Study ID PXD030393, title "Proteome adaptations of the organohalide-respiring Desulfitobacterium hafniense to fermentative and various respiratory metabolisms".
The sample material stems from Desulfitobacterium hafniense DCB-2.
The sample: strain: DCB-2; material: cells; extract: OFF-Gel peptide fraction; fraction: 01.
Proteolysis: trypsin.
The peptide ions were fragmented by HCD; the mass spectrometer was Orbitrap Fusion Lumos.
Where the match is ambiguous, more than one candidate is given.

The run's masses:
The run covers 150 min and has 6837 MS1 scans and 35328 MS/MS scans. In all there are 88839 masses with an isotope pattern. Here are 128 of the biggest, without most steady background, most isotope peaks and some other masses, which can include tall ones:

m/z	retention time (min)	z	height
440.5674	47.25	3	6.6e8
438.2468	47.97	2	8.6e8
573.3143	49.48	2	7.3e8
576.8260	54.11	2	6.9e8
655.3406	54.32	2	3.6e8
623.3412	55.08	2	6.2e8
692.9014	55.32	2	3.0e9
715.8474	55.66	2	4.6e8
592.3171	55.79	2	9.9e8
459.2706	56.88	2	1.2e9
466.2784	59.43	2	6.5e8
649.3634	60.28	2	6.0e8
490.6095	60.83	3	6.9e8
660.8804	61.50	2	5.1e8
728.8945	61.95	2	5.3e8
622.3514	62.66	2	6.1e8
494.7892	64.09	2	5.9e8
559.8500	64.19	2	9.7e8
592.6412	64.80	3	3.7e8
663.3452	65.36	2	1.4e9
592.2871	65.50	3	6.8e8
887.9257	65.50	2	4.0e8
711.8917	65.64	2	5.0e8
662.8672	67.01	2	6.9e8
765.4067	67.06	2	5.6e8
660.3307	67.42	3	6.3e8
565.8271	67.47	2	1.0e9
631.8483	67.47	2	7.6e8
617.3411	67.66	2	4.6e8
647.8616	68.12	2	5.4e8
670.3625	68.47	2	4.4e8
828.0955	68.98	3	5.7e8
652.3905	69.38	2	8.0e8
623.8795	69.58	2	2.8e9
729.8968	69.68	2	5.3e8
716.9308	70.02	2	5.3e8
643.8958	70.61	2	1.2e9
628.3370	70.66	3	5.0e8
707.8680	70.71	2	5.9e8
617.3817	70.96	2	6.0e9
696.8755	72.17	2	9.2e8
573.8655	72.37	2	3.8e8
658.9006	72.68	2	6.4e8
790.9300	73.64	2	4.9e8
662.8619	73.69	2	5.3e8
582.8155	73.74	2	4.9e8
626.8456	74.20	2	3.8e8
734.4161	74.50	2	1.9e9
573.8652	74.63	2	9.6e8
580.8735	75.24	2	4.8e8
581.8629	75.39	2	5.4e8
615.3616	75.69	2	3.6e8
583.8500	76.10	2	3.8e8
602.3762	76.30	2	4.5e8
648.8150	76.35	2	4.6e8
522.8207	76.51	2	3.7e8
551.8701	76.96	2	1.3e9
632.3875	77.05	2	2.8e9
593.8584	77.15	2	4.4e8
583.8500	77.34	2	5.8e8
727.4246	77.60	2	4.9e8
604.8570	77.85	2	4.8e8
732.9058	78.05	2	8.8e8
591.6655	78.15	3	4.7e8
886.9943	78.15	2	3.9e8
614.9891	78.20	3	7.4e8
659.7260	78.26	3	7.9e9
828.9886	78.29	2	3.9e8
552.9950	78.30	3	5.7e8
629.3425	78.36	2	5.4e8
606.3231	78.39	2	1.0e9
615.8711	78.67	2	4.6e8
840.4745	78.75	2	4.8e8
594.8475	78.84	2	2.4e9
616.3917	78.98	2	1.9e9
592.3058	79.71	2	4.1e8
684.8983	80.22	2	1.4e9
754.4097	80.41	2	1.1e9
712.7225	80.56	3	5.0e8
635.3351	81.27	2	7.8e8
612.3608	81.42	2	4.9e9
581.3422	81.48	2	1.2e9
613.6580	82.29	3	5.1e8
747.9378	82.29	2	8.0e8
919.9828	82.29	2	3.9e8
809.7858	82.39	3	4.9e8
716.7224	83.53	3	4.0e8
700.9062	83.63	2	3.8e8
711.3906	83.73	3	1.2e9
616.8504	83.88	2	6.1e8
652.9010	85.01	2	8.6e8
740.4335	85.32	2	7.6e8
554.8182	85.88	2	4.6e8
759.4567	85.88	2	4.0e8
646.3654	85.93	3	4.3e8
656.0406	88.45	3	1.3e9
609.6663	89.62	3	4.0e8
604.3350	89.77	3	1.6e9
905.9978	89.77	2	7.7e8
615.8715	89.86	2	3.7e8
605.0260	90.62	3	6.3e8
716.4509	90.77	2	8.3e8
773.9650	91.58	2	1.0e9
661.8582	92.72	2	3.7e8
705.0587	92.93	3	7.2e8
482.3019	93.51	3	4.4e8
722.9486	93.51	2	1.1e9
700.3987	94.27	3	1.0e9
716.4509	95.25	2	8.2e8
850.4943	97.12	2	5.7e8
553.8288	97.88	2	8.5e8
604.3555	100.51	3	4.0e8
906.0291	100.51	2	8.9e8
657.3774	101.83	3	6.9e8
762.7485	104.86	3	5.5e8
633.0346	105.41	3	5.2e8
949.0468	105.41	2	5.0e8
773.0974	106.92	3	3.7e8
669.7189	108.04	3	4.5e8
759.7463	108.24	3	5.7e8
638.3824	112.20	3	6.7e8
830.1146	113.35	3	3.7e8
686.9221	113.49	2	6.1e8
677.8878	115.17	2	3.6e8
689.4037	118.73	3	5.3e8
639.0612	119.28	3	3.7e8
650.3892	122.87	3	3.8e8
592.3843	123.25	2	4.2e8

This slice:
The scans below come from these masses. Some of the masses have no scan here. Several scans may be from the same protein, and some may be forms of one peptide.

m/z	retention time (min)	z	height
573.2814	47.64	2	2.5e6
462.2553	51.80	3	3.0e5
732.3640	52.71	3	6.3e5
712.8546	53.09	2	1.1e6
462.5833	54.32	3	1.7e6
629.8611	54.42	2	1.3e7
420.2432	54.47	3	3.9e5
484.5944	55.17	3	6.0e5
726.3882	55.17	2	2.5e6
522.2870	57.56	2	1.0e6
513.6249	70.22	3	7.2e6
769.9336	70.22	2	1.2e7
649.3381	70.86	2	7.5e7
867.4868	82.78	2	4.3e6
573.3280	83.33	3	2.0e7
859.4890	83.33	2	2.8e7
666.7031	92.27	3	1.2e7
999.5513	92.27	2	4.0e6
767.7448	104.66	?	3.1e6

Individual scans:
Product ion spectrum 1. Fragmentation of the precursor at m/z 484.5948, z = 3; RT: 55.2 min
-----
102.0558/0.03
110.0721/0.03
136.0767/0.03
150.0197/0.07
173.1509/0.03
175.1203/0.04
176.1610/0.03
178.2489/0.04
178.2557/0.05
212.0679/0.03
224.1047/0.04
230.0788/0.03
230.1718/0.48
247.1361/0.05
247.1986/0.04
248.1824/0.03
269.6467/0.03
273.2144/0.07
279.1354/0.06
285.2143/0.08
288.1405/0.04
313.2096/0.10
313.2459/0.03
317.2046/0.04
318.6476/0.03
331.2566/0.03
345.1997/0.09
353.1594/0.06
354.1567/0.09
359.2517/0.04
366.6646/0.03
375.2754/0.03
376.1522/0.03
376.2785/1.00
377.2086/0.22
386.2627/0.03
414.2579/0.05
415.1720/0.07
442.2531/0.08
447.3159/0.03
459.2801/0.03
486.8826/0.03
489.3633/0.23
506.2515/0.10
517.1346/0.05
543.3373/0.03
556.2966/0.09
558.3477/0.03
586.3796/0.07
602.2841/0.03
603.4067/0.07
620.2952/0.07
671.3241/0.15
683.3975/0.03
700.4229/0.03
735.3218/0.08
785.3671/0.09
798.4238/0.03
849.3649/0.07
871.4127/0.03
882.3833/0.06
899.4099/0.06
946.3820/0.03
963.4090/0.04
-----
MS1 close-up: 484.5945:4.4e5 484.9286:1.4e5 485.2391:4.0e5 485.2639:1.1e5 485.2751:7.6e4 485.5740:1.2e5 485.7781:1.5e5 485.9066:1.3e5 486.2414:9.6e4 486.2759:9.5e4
Suggested sequence: (+229.16)-M(+15.99)ENDNNLK(+229.16) 0.99
Peak identities: 102.0558 [imm E] | 230.0788 [int ND] | 230.1718 [tag ion] | 359.2517 [y1-NH3] | 376.2785 [y1] | 377.2086 [b1] | 442.2531 [b2-CH4SO] | 489.3633 [y2] | 506.2515 [b2] | 556.2966 [b3-CH4SO] | 586.3796 [y3-NH3] | 602.2841 [b3-H2O] | 603.4067 [y3] | 620.2952 [b3] | 671.3241 [b4-CH4SO] | 700.4229 [y4-NH3] | 735.3218 [b4] | 785.3671 [b5-CH4SO] | 849.3649 [b5] | 899.4099 [b6-CH4SO] | 946.3820 [b6-NH3] | 963.4090 [b6]

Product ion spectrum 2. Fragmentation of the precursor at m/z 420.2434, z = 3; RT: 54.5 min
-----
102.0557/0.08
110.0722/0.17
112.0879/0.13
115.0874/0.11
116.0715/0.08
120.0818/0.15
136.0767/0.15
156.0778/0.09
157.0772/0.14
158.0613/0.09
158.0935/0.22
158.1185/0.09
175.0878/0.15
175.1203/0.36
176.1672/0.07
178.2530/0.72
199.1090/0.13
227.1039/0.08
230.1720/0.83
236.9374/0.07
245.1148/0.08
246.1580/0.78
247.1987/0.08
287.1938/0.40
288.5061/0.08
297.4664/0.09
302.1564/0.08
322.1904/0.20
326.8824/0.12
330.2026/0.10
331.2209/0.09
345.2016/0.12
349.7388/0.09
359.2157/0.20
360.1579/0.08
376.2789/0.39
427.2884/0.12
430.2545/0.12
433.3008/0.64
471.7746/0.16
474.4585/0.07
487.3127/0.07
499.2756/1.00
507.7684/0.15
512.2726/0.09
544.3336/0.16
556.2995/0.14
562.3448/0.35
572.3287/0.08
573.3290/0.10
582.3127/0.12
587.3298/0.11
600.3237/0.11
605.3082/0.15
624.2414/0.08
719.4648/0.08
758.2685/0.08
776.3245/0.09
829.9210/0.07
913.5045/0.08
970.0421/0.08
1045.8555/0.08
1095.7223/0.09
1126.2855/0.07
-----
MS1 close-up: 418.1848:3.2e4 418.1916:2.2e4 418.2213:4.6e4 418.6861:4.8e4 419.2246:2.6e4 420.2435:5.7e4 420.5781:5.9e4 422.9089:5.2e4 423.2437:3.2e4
Suggested sequence: (+229.16)-GPDTPEGK(+229.16) 0.99
Peak identities: 102.0557 [imm E] | 230.1720 [tag ion] | 287.1938 [b1] | 330.2026 [y4^2] | 376.2789 [y1] | 433.3008 [y2] | 499.2756 [b3] | 544.3336 [y3-H2O] | 562.3448 [y3] | 572.3287 [a4] | 582.3127 [b4-H2O] | 600.3237 [b4]

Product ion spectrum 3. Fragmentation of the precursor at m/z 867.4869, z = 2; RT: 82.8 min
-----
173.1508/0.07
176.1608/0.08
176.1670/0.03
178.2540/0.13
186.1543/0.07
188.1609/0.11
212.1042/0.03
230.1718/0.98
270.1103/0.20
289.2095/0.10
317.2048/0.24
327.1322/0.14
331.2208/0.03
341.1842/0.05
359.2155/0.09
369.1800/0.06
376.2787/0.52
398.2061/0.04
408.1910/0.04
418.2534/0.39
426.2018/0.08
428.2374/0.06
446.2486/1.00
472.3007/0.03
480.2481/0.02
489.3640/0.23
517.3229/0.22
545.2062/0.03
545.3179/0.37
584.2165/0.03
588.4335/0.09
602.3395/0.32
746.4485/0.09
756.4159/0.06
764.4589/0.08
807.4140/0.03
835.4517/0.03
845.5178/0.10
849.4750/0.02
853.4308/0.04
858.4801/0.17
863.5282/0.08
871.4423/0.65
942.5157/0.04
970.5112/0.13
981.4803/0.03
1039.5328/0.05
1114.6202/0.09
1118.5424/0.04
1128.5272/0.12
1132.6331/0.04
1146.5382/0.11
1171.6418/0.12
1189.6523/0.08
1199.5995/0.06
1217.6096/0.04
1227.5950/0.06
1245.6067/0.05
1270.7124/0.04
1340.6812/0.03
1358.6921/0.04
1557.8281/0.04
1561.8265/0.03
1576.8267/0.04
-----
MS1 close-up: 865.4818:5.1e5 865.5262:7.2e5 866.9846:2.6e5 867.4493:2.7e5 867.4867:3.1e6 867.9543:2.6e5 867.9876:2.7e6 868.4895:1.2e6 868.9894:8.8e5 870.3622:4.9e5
Suggested sequence: not identified

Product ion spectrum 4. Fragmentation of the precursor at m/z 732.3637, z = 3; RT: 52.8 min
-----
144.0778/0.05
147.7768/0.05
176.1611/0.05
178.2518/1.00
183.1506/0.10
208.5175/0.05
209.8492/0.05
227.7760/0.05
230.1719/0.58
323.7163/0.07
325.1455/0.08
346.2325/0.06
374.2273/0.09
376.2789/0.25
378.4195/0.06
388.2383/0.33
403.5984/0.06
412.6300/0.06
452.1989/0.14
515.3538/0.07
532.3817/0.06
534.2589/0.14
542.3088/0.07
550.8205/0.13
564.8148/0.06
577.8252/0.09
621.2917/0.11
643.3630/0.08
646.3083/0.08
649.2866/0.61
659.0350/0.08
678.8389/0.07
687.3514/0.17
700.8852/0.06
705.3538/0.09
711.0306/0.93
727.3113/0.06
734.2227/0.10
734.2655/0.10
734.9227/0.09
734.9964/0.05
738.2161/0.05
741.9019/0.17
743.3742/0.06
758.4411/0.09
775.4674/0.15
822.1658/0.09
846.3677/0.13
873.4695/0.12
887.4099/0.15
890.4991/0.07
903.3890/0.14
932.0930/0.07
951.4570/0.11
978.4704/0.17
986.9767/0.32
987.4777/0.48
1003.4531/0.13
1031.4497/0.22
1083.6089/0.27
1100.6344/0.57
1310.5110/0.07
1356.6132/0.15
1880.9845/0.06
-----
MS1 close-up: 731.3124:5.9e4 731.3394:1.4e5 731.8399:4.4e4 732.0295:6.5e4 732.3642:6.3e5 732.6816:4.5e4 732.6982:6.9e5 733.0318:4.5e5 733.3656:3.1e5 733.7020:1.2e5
Suggested sequence: (+229.16)-GSC(+57.02)DM(+15.99)NGQPLDENRK(+229.16) 0.99
Peak identities: 230.1719 [tag ion] | 323.7163 [y3^2] | 346.2325 [a2] | 374.2273 [b2] | 376.2789 [y1] | 388.2383 [y4^2] | 515.3538 [y2-NH3] | 532.3817 [y2] | 534.2589 [b3] | 542.3088 [y7-NH3^2] | 550.8205 [y7^2] | 621.2917 [a4] | 643.3630 [y9^2] | 649.2866 [b4] | 711.0306 [p-CH4SO^3] | 758.4411 [y4-NH3] | 775.4674 [y4] | 846.3677 [b6-CH4SO] | 873.4695 [y5-NH3] | 890.4991 [y5] | 903.3890 [b7-CH4SO] | 1031.4497 [b8-CH4SO] | 1083.6089 [y7-NH3] | 1100.6344 [y7] | 1356.6132 [b11-CH4SO]

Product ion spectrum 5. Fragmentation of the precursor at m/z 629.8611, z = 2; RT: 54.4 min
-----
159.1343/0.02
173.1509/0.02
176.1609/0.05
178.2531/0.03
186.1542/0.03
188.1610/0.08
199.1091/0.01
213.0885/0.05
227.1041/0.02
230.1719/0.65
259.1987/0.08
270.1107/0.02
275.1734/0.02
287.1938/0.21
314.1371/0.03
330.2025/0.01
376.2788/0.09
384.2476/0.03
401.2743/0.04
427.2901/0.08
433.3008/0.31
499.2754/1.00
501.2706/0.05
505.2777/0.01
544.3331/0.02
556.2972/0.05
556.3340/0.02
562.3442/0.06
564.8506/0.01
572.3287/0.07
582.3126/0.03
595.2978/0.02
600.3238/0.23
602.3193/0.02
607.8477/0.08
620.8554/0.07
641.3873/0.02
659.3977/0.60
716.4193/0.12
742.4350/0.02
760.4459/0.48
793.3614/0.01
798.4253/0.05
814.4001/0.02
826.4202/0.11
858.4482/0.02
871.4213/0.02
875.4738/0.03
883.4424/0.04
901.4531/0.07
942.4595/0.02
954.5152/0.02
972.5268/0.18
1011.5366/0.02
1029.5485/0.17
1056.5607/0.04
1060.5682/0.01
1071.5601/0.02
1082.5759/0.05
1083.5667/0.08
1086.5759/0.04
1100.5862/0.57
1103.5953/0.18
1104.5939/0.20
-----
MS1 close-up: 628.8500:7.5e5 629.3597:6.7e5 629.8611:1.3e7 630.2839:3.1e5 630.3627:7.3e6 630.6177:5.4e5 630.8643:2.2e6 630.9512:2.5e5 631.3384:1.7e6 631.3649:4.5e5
The same neutral mass as scan 2, at another charge and at about the same time. Shared peaks include that scan's b1, b3, b4, y1, y2, y3 and y4^2.
Suggested sequence: (+229.16)-GPDTPEGK(+229.16) 0.99
Peak identities: 199.1091 [int TP] | 213.0885 [int PD] | 227.1041 [int PE] | 230.1719 [tag ion] | 259.1987 [a1] | 287.1938 [b1] | 314.1371 [int PDT] | 330.2025 [y4^2] | 376.2788 [y1] | 384.2476 [b2] | 433.3008 [y2] | 499.2754 [b3] | 544.3331 [y3-H2O] | 562.3442 [y3] | 572.3287 [a4] | 582.3126 [b4-H2O] | 600.3238 [b4] | 620.8554 [p-H2O^2] | 641.3873 [y4-H2O] | 659.3977 [y4] | 742.4350 [y5-H2O] | 760.4459 [y5] | 798.4253 [a6] | 826.4202 [b6] | 858.4482 [y6-NH3] | 875.4738 [y6] | 883.4424 [b7] | 954.5152 [y7-H2O] | 972.5268 [y7]

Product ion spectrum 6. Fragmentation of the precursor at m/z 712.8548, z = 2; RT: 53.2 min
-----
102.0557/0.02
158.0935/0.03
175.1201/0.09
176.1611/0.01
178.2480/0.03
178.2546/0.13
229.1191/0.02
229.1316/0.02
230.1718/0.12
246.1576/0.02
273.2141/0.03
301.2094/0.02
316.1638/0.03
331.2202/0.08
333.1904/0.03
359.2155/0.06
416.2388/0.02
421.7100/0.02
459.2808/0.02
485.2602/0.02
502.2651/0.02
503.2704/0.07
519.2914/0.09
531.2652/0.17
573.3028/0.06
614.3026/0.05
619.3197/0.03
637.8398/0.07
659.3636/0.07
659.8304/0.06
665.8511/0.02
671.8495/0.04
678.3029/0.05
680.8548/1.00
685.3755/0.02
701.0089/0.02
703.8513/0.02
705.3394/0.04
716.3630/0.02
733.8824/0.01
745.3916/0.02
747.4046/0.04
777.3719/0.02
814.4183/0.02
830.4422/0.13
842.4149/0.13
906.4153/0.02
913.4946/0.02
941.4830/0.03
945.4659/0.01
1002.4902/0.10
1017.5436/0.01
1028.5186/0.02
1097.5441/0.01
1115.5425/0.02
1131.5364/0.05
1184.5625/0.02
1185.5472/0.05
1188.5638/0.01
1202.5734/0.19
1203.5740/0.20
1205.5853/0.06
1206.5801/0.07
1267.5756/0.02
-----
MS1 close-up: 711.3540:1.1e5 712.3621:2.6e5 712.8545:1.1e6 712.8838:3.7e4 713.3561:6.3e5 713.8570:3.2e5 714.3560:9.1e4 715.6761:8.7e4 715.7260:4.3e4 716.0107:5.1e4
Suggested sequence: (+229.16)-EGDM(+15.99)VEVSSAR 0.99
Peak identities: 102.0557 [imm E] | 158.0935 [y1-NH3] | 175.1201 [y1] | 229.1316 [y2-NH3] | 230.1718 [tag ion] | 246.1576 [y2] | 316.1638 [y3-NH3] | 331.2202 [a1] | 333.1904 [y3] | 359.2155 [b1] | 416.2388 [b2] | 502.2651 [y5-NH3] | 503.2704 [a3] | 519.2914 [y5] | 531.2652 [b3] | 614.3026 [b4-CH4SO] | 678.3029 [b4] | 680.8548 [p-CH4SO^2] | 703.8513 [p-H2O^2] | 747.4046 [y7] | 777.3719 [b5] | 830.4422 [y8-CH4SO] | 842.4149 [b6-CH4SO] | 906.4153 [b6] | 941.4830 [b7-CH4SO] | 945.4659 [y9-CH4SO] | 1002.4902 [y10-CH4SO] | 1028.5186 [b8-CH4SO] | 1115.5425 [b9-CH4SO]

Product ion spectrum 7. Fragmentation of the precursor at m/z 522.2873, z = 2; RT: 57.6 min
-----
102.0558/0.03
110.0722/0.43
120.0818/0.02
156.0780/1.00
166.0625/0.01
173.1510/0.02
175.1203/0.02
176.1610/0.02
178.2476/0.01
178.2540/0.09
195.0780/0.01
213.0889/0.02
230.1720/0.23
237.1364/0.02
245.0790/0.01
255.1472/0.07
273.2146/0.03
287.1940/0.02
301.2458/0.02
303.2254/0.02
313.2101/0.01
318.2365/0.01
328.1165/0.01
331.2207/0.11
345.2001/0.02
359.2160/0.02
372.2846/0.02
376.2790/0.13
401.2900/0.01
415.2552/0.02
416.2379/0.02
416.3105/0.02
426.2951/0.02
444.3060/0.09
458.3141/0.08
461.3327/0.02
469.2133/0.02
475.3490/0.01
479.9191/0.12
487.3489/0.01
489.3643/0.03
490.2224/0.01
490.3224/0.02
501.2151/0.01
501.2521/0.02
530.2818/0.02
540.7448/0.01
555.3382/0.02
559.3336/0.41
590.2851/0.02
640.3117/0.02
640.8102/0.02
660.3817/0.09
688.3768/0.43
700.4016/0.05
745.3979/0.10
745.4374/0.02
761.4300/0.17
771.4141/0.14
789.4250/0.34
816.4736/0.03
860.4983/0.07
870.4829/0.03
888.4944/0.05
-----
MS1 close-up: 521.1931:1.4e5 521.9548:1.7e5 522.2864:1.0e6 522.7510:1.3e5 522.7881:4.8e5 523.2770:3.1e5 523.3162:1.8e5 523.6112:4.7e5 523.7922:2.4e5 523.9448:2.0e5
Suggested sequence: (+229.16)-TIDETVH 0.99
Peak identities: 102.0558 [imm E] | 110.0722 [imm H] | 156.0780 [y1] | 230.1720 [tag ion] | 237.1364 [y2-H2O] | 245.0790 [int DE] | 255.1472 [y2] | 303.2254 [a1] | 331.2207 [b1] | 416.3105 [a2] | 426.2951 [b2-H2O] | 444.3060 [b2] | 559.3336 [b3] | 660.3817 [a4] | 688.3768 [b4] | 761.4300 [a5] | 771.4141 [b5-H2O] | 789.4250 [b5] | 860.4983 [a6] | 870.4829 [b6-H2O] | 888.4944 [b6]

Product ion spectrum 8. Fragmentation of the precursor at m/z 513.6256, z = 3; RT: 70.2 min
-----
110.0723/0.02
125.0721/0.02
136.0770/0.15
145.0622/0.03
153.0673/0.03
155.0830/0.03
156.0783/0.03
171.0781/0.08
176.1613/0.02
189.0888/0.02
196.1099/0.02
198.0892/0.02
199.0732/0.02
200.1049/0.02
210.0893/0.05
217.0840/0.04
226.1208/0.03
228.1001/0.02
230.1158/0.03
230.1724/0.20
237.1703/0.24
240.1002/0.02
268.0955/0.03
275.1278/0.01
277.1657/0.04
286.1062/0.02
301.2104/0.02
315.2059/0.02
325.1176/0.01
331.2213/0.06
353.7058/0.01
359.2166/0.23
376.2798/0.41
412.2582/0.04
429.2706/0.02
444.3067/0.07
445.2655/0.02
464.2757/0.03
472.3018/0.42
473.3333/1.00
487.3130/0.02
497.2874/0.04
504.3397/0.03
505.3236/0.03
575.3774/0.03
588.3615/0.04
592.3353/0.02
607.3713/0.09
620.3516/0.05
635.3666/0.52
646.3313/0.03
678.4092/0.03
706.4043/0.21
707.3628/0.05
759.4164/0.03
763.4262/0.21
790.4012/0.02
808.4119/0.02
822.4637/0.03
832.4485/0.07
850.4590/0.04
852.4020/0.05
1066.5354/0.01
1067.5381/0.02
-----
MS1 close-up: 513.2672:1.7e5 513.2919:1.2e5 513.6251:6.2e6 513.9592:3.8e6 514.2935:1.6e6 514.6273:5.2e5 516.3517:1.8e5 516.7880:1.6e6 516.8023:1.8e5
Suggested sequence: (+229.16)-ELYAGSTDPK(+229.16) 0.99
Peak identities: 136.0770 [imm Y] | 145.0622 [int GS] | 171.0781 [int ST-H2O] | 189.0888 [int ST] | 199.0732 [int TD-H2O] | 217.0840 [int TD] | 230.1724 [tag ion] | 237.1703 [y2^2] | 331.2213 [a1] | 359.2166 [b1] | 376.2798 [y1] | 444.3067 [a2] | 472.3018 [b2] | 473.3333 [y2] | 588.3615 [y3] | 607.3713 [a3] | 635.3666 [b3] | 678.4092 [a4] | 706.4043 [b4] | 759.4164 [y5-NH3] | 763.4262 [b5] | 822.4637 [a6] | 832.4485 [b6-H2O] | 850.4590 [b6] | 1066.5354 [b8] | 1067.5381 [b8 isotope]

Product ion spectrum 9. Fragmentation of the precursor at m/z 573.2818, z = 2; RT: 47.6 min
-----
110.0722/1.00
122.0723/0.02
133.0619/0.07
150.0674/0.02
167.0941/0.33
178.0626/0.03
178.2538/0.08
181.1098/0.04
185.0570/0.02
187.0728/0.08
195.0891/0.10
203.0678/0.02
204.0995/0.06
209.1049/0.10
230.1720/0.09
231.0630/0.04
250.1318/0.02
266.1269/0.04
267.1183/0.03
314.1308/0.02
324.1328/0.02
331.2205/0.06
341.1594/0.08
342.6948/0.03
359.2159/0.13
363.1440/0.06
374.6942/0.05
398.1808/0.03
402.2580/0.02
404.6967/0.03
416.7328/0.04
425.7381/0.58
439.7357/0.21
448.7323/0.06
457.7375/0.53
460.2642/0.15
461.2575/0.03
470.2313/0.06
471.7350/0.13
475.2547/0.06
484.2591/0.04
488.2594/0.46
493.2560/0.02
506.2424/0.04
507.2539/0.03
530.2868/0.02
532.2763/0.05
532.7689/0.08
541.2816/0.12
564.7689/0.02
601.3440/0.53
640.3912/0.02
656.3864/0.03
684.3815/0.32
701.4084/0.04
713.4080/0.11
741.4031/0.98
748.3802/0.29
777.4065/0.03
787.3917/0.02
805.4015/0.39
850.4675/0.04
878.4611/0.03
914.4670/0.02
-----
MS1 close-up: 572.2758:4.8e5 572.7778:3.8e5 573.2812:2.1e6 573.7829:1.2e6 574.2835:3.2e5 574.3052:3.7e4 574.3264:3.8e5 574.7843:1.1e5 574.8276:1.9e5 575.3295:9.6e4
Suggested sequence: (+229.16)-EELM(+15.99)GHAN 0.99
Peak identities: 110.0722 [imm H] | 133.0619 [y1] | 167.0941 [int GH-CO] | 181.1098 [int HA-CO] | 187.0728 [y2-NH3] | 195.0891 [int GH] | 204.0995 [y2] | 209.1049 [int HA] | 230.1720 [tag ion] | 266.1269 [int GHA] | 324.1328 [y3-NH3] | 331.2205 [a1] | 341.1594 [y3] | 359.2159 [b1] | 398.1808 [y4] | 460.2642 [a2] | 471.7350 [b6^2] | 488.2594 [b2] | 507.2539 [b7^2] | 541.2816 [p-CH4SO^2] | 564.7689 [p-NH3^2] | 601.3440 [b3] | 684.3815 [b4-CH4SO] | 741.4031 [b5-CH4SO] | 748.3802 [b4] | 777.4065 [a5] | 787.3917 [b5-H2O] | 805.4015 [b5] | 878.4611 [b6-CH4SO]

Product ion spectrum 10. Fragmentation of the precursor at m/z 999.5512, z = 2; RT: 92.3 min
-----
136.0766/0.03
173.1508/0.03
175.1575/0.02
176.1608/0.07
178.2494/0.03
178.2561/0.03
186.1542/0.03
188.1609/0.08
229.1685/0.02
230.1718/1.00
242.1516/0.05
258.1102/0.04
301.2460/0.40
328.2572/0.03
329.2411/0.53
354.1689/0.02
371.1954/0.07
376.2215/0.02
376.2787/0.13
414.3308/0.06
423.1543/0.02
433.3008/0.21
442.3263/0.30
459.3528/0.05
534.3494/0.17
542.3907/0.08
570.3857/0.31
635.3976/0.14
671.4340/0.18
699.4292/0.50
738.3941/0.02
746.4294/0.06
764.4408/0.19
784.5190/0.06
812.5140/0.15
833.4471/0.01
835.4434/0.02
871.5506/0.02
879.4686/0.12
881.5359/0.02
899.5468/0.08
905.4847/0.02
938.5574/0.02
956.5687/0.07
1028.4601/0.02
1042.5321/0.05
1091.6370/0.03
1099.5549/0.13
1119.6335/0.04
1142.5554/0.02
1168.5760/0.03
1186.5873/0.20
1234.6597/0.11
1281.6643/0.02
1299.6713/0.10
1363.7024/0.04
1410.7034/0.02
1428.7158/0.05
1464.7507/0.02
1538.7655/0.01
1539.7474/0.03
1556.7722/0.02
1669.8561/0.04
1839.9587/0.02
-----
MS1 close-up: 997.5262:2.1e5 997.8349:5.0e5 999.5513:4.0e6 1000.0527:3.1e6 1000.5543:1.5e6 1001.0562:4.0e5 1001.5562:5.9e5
Suggested sequence: (+229.16)-VLQEISGYDETTGK(+229.16) 0.99
Peak identities: 136.0766 [imm Y] | 230.1718 [tag ion] | 242.1516 [int LQ] | 258.1102 [int QE] | 301.2460 [a1] | 329.2411 [b1] | 371.1954 [int LQE] | 376.2787 [y1] | 414.3308 [a2] | 423.1543 [int SGYD] | 433.3008 [y2] | 442.3263 [b2] | 534.3494 [y3] | 542.3907 [a3] | 570.3857 [b3] | 635.3976 [y4] | 671.4340 [a4] | 699.4292 [b4] | 746.4294 [y5-H2O] | 764.4408 [y5] | 784.5190 [a5] | 812.5140 [b5] | 871.5506 [a6] | 879.4686 [y6] | 881.5359 [b6-H2O] | 899.5468 [b6] | 938.5574 [b7-H2O] | 956.5687 [b7] | 1042.5321 [y7] | 1091.6370 [a8] | 1099.5549 [y8] | 1119.6335 [b8] | 1168.5760 [y9-H2O] | 1186.5873 [y9] | 1234.6597 [b9] | 1281.6643 [y10-H2O] | 1299.6713 [y10] | 1363.7024 [b10] | 1410.7034 [y11-H2O] | 1428.7158 [y11] | 1464.7507 [b11] | 1538.7655 [y12-H2O] | 1539.7474 [y12-NH3] | 1556.7722 [y12] | 1669.8561 [y13]

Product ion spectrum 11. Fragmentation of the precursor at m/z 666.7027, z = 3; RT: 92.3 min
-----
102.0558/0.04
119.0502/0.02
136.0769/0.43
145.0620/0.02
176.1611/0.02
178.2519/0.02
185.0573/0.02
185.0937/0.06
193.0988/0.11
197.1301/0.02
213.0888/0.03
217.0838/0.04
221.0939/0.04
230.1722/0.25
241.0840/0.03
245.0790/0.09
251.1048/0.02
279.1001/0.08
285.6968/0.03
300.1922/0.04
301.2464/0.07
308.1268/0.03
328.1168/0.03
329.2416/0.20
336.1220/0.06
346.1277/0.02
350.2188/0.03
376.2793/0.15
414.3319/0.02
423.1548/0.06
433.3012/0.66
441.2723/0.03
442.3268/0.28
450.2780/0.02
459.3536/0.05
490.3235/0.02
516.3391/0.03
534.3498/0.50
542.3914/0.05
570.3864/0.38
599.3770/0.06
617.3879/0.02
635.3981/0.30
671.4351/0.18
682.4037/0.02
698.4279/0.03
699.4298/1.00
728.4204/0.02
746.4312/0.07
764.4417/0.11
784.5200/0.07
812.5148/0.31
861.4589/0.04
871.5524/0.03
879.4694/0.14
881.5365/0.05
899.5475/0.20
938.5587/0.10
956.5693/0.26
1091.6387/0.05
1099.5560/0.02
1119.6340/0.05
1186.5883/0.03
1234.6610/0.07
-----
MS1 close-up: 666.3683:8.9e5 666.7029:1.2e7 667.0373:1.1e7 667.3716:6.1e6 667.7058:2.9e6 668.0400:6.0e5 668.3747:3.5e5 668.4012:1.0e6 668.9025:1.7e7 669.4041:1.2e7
Same neutral mass as scan 10, at another charge and at about the same time. Shared peaks include scan 10's y1, y2, y3, y4, y5, y6, y8 and y9.
Suggested sequence: (+229.16)-VLQEISGYDETTGK(+229.16) 0.99
Peak identities: 102.0558 [imm E] | 136.0769 [imm Y] | 145.0620 [int SG] | 193.0988 [int GY-CO] | 217.0838 [int DE-CO] | 221.0939 [int GY] | 230.1722 [tag ion] | 245.0790 [int DE] | 251.1048 [int YD-CO] | 279.1001 [int YD] | 301.2464 [a1] | 308.1268 [int SGY] | 328.1168 [int DET-H2O] | 329.2416 [b1] | 336.1220 [int GYD] | 346.1277 [int DET] | 376.2793 [y1] | 414.3319 [a2] | 423.1548 [int SGYD] | 433.3012 [y2] | 442.3268 [b2] | 516.3391 [y3-H2O] | 534.3498 [y3] | 542.3914 [a3] | 570.3864 [b3] | 617.3879 [y4-H2O] | 635.3981 [y4] | 671.4351 [a4] | 682.4037 [b4-NH3] | 699.4298 [b4] | 746.4312 [y5-H2O] | 764.4417 [y5] | 784.5200 [a5] | 812.5148 [b5] | 861.4589 [y6-H2O] | 871.5524 [a6] | 879.4694 [y6] | 881.5365 [b6-H2O] | 899.5475 [b6] | 938.5587 [b7-H2O] | 956.5693 [b7] | 1091.6387 [a8] | 1099.5560 [y8] | 1119.6340 [b8] | 1186.5883 [y9] | 1234.6610 [b9]

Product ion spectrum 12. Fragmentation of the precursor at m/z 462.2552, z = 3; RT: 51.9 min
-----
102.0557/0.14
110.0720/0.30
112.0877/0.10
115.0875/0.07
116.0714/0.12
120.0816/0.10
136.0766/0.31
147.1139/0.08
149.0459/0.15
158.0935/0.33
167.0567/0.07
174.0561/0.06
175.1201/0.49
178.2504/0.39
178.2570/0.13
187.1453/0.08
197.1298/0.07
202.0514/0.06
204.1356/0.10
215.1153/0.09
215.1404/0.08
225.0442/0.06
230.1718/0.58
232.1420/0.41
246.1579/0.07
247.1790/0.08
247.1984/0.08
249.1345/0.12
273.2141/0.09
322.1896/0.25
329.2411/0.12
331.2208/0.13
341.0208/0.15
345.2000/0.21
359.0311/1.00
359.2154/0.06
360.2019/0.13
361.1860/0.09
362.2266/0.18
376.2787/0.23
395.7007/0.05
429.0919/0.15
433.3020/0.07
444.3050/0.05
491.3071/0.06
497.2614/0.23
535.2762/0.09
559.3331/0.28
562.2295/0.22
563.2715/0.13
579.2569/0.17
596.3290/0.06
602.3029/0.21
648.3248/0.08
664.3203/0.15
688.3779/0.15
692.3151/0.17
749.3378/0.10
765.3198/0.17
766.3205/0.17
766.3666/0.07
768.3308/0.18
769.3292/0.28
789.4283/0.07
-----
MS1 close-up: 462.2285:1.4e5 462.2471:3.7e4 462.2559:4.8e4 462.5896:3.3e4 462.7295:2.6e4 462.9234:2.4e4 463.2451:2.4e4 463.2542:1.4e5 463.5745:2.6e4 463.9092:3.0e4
Relative to scan 7, the neutral mass is about 341.18 Da heavier. The peaks in common include that scan's b1, b2, b3, b4 and b5. Shifted by that mass: scan 7's y1 to 497.2614 (y4 here), y2 to 596.3290 (y5 here).
Suggested sequence: (+229.16)-TIDETVHNAR 0.99
Peak identities: 102.0557 [imm E] | 110.0720 [imm H] | 112.0877 [imm R-NH3] | 158.0935 [y1-NH3] | 175.1201 [y1] | 230.1718 [tag ion] | 246.1579 [y2] | 249.1345 [y4^2] | 331.2208 [b1] | 360.2019 [y3] | 444.3050 [b2] | 497.2614 [y4] | 559.3331 [b3] | 596.3290 [y5] | 688.3779 [b4] | 789.4283 [b5]

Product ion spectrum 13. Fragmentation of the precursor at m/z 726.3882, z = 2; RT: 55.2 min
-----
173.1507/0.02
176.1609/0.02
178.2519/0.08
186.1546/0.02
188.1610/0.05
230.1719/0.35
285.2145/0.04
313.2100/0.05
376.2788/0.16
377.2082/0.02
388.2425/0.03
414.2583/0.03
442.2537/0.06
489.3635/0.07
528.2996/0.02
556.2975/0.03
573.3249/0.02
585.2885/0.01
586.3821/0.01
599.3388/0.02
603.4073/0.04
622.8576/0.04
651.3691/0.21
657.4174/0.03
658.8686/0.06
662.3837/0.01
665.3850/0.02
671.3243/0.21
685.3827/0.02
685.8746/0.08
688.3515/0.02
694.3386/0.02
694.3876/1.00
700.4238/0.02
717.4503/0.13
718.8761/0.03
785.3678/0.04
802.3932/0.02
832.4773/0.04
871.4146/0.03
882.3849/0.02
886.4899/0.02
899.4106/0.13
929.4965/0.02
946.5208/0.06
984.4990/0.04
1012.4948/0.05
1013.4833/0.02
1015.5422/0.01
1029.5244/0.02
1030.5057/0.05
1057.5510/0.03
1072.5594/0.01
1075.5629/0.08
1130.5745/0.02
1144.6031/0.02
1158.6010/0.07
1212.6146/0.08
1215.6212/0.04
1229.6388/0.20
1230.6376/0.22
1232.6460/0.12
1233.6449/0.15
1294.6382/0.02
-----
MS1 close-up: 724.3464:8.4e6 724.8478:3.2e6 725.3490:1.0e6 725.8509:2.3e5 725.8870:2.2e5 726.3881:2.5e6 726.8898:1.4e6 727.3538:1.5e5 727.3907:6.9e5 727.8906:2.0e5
The same neutral mass as scan 1, at another charge and at about the same time. The peaks in common include that scan's b1, y1, y2 and y3.
Suggested sequence: (+229.16)-M(+15.99)ENDNNLK(+229.16) 0.90
Peak identities: 230.1719 [tag ion] | 376.2788 [y1] | 377.2082 [b1] | 442.2537 [b2-CH4SO] | 489.3635 [y2] | 556.2975 [b3-CH4SO] | 586.3821 [y3-NH3] | 603.4073 [y3] | 671.3243 [b4-CH4SO] | 694.3876 [p-CH4SO^2] | 700.4238 [y4-NH3] | 717.4503 [y4] | 785.3678 [b5-CH4SO] | 832.4773 [y5] | 899.4106 [b6-CH4SO] | 929.4965 [y6-NH3] | 946.5208 [y6] | 1012.4948 [b7-CH4SO] | 1057.5510 [y7-H2O] | 1075.5629 [y7]

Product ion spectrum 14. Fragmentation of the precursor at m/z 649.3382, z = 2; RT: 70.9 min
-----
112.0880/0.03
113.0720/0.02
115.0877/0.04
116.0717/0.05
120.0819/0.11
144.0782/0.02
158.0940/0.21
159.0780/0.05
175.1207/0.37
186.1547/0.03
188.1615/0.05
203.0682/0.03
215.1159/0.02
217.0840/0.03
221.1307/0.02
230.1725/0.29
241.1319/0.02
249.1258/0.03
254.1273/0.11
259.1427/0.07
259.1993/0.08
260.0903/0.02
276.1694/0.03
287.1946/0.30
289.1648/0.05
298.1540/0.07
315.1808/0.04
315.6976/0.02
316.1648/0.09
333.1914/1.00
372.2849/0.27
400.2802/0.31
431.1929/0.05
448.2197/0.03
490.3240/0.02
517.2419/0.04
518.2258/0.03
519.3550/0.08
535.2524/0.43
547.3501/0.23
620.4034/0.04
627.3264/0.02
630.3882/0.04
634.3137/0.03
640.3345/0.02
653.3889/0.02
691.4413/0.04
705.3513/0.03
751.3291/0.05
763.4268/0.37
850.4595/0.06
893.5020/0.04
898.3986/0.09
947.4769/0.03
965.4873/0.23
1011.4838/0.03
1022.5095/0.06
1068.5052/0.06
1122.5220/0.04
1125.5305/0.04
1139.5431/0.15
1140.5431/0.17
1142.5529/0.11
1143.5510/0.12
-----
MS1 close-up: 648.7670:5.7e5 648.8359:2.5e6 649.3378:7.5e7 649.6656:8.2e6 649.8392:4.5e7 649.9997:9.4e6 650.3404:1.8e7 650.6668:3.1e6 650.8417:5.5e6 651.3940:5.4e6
Suggested sequence: (+229.16)-GIFTDSDGTR 0.99
Peak identities: 112.0880 [imm R-NH3] | 120.0819 [imm F] | 158.0940 [y1-NH3] | 159.0780 [int GT] | 175.1207 [y1] | 203.0682 [int DS] | 217.0840 [int TD] | 221.1307 [int FT-CO] | 230.1725 [tag ion] | 249.1258 [int FT] | 259.1427 [y2-NH3] | 259.1993 [a1] | 260.0903 [int SDG] | 276.1694 [y2] | 287.1946 [b1] | 315.1808 [y3-H2O] | 316.1648 [y3-NH3] | 333.1914 [y3] | 372.2849 [a2] | 400.2802 [b2] | 431.1929 [y4-NH3] | 448.2197 [y4] | 517.2419 [y5-H2O] | 518.2258 [y5-NH3] | 519.3550 [a3] | 535.2524 [y5] | 547.3501 [b3] | 630.3882 [b4-H2O] | 640.3345 [p-H2O^2] | 751.3291 [y7] | 763.4268 [b5] | 850.4595 [b6] | 898.3986 [y8] | 947.4769 [b7-H2O] | 965.4873 [b7] | 1011.4838 [y9] | 1022.5095 [b8]

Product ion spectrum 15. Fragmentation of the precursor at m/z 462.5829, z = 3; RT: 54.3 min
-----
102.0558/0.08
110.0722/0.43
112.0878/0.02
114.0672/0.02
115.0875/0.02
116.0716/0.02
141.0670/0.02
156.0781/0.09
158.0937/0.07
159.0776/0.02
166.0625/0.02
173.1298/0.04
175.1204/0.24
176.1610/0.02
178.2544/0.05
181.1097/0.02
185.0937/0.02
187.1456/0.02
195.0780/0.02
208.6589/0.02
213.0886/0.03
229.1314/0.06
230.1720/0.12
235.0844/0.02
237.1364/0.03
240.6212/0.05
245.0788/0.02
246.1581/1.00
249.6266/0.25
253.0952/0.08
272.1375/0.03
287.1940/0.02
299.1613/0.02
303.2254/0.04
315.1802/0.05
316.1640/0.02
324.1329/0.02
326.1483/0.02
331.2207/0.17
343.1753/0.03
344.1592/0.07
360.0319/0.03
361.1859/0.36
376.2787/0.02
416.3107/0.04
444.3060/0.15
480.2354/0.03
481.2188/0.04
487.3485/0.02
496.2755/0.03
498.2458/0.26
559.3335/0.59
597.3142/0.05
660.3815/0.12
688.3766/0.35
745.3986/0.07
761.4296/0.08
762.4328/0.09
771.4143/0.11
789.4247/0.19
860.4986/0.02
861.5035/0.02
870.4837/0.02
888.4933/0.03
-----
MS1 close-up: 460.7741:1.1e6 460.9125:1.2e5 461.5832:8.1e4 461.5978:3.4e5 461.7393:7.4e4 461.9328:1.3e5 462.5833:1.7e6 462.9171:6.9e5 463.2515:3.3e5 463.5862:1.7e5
Relative to scan 12, the neutral mass is about 0.98 Da heavier. Shared peaks include scan 12's b1, b2, b3, b4, b5, y1 and y2. Shifted by that mass, divided by the ion's charge: scan 12's y3 to 361.1859, y4 to 498.2458, y4^2 to 249.6266, y5 to 597.3142.
Suggested sequence: (+229.16)-TIDETVHN(+0.98)AR 0.99
Peak identities: 102.0558 [imm E] | 110.0722 [imm H] | 112.0878 [imm R-NH3] | 158.0937 [y1-NH3] | 175.1204 [y1] | 229.1314 [y2-NH3] | 230.1720 [tag ion] | 237.1364 [int VH] | 245.0788 [int DE] | 246.1581 [y2] | 249.6266 [y4^2] | 253.0952 [int HN(+0.98)] | 299.1613 [y5^2] | 303.2254 [a1] | 324.1329 [int HN(+0.98)A] | 331.2207 [b1] | 343.1753 [y3-H2O] | 344.1592 [y3-NH3] | 361.1859 [y3] | 416.3107 [a2] | 444.3060 [b2] | 480.2354 [y4-H2O] | 481.2188 [y4-NH3] | 498.2458 [y4] | 559.3335 [b3] | 597.3142 [y5] | 660.3815 [a4] | 688.3766 [b4] | 761.4296 [a5] | 771.4143 [b5-H2O] | 789.4247 [b5] | 860.4986 [a6] | 870.4837 [b6-H2O] | 888.4933 [b6]

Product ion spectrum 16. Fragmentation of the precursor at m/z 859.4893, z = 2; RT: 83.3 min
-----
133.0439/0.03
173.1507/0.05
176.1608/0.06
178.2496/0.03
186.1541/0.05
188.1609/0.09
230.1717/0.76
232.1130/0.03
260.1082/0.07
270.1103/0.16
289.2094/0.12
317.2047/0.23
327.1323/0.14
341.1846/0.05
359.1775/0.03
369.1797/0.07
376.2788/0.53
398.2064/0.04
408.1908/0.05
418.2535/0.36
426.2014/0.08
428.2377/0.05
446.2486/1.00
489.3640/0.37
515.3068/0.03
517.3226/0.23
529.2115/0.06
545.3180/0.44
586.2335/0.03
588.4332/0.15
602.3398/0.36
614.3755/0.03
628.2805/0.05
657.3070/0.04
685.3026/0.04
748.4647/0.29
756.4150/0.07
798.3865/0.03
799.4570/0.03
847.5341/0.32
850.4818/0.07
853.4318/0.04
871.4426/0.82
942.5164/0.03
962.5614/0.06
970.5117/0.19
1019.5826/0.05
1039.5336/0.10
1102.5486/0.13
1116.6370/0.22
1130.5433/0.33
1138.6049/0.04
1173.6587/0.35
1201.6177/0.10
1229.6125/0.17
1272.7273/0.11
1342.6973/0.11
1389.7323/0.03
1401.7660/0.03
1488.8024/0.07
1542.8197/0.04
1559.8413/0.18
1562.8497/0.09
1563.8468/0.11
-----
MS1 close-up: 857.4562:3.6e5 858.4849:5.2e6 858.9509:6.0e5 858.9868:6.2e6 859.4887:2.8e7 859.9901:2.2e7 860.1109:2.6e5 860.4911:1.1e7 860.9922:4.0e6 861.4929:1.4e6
Suggested sequence: (+229.16)-SEVGPGDVC(+57.02)VIK(+229.16) 0.99
Peak identities: 133.0439 [imm C(cam)] | 230.1717 [tag ion] | 232.1130 [int VC(+57.02)-CO] | 260.1082 [int VC(+57.02)] | 270.1103 [int PGD] | 289.2094 [a1] | 317.2047 [b1] | 327.1323 [int GPGD] | 359.1775 [int VC(+57.02)V] | 369.1797 [int PGDV] | 376.2788 [y1] | 418.2535 [a2] | 428.2377 [b2-H2O] | 446.2486 [b2] | 489.3640 [y2] | 517.3226 [a3] | 529.2115 [int PGDVC(+57.02)] | 545.3180 [b3] | 588.4332 [y3] | 602.3398 [b4] | 628.2805 [int PGDVC(+57.02)V] | 748.4647 [y4] | 756.4150 [b6] | 847.5341 [y5] | 850.4818 [p-H2O^2] | 853.4318 [b7-H2O] | 871.4426 [b7] | 942.5164 [a8] | 962.5614 [y6] | 970.5117 [b8] | 1019.5826 [y7] | 1102.5486 [a9] | 1116.6370 [y8] | 1130.5433 [b9] | 1173.6587 [y9] | 1201.6177 [a10] | 1229.6125 [b10] | 1272.7273 [y10] | 1342.6973 [b11] | 1401.7660 [y11]

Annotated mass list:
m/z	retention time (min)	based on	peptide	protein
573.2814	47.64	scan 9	(+229.16)-EELM(+15.99)GHAN	Cupin 2 conserved barrel domain protein (B8FWW6)
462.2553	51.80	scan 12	(+229.16)-TIDETVHNAR	Cupin 2 conserved barrel domain protein (B8FWW6)
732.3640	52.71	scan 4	(+229.16)-GSC(+57.02)DM(+15.99)NGQPLDENRK(+229.16)	Formate dehydrogenase, alpha subunit (B8FUK6)
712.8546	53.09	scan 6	(+229.16)-EGDM(+15.99)VEVSSAR	Formate dehydrogenase, alpha subunit (B8FUK6)
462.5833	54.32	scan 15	(+229.16)-TIDETVHN(+0.98)AR	Cupin 2 conserved barrel domain protein (B8FWW6)
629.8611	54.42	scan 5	(+229.16)-GPDTPEGK(+229.16)	Formate dehydrogenase, alpha subunit (B8FUK6)
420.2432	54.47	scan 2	(+229.16)-GPDTPEGK(+229.16)	Formate dehydrogenase, alpha subunit (B8FUK6)
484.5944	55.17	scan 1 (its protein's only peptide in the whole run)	(+229.16)-M(+15.99)ENDNNLK(+229.16)	Nitrogen regulatory protein P-II (B8FQE4) (rests on one peptide)
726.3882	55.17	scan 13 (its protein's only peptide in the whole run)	(+229.16)-M(+15.99)ENDNNLK(+229.16)	Nitrogen regulatory protein P-II (B8FQE4) (rests on one peptide)
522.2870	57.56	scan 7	(+229.16)-TIDETVH	Cupin 2 conserved barrel domain protein (B8FWW6)
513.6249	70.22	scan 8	(+229.16)-ELYAGSTDPK(+229.16)	Formate dehydrogenase, alpha subunit (B8FUK6)
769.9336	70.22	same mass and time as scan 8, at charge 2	(+229.16)-ELYAGSTDPK(+229.16)	Formate dehydrogenase, alpha subunit (B8FUK6)
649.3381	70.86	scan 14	(+229.16)-GIFTDSDGTR	Cupin 2 conserved barrel domain protein (B8FWW6)
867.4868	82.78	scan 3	no label	-
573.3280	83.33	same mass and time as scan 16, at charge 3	(+229.16)-SEVGPGDVC(+57.02)VIK(+229.16)	Cupin 2 conserved barrel domain protein (B8FWW6)
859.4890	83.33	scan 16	(+229.16)-SEVGPGDVC(+57.02)VIK(+229.16)	Cupin 2 conserved barrel domain protein (B8FWW6)
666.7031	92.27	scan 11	(+229.16)-VLQEISGYDETTGK(+229.16)	Formate dehydrogenase, alpha subunit (B8FUK6)
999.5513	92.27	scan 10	(+229.16)-VLQEISGYDETTGK(+229.16)	Formate dehydrogenase, alpha subunit (B8FUK6)
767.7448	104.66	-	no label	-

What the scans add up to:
- Scans 2, 4, 5, 6, 8, 10 and 11: 5 peptides of Formate dehydrogenase, alpha subunit (Dhaf_4271, B8FUK6). These scans cover residues 645-654, 674-687, 752-766, 791-798 and 936-946 of its 1016 residues.
- Scans 7, 9, 12, 14, 15 and 16: 5 peptides of Cupin 2 conserved barrel domain protein (Dhaf_0788, B8FWW6). These scans cover residues 5-14, 29-36 and 68-89 of its 114 residues.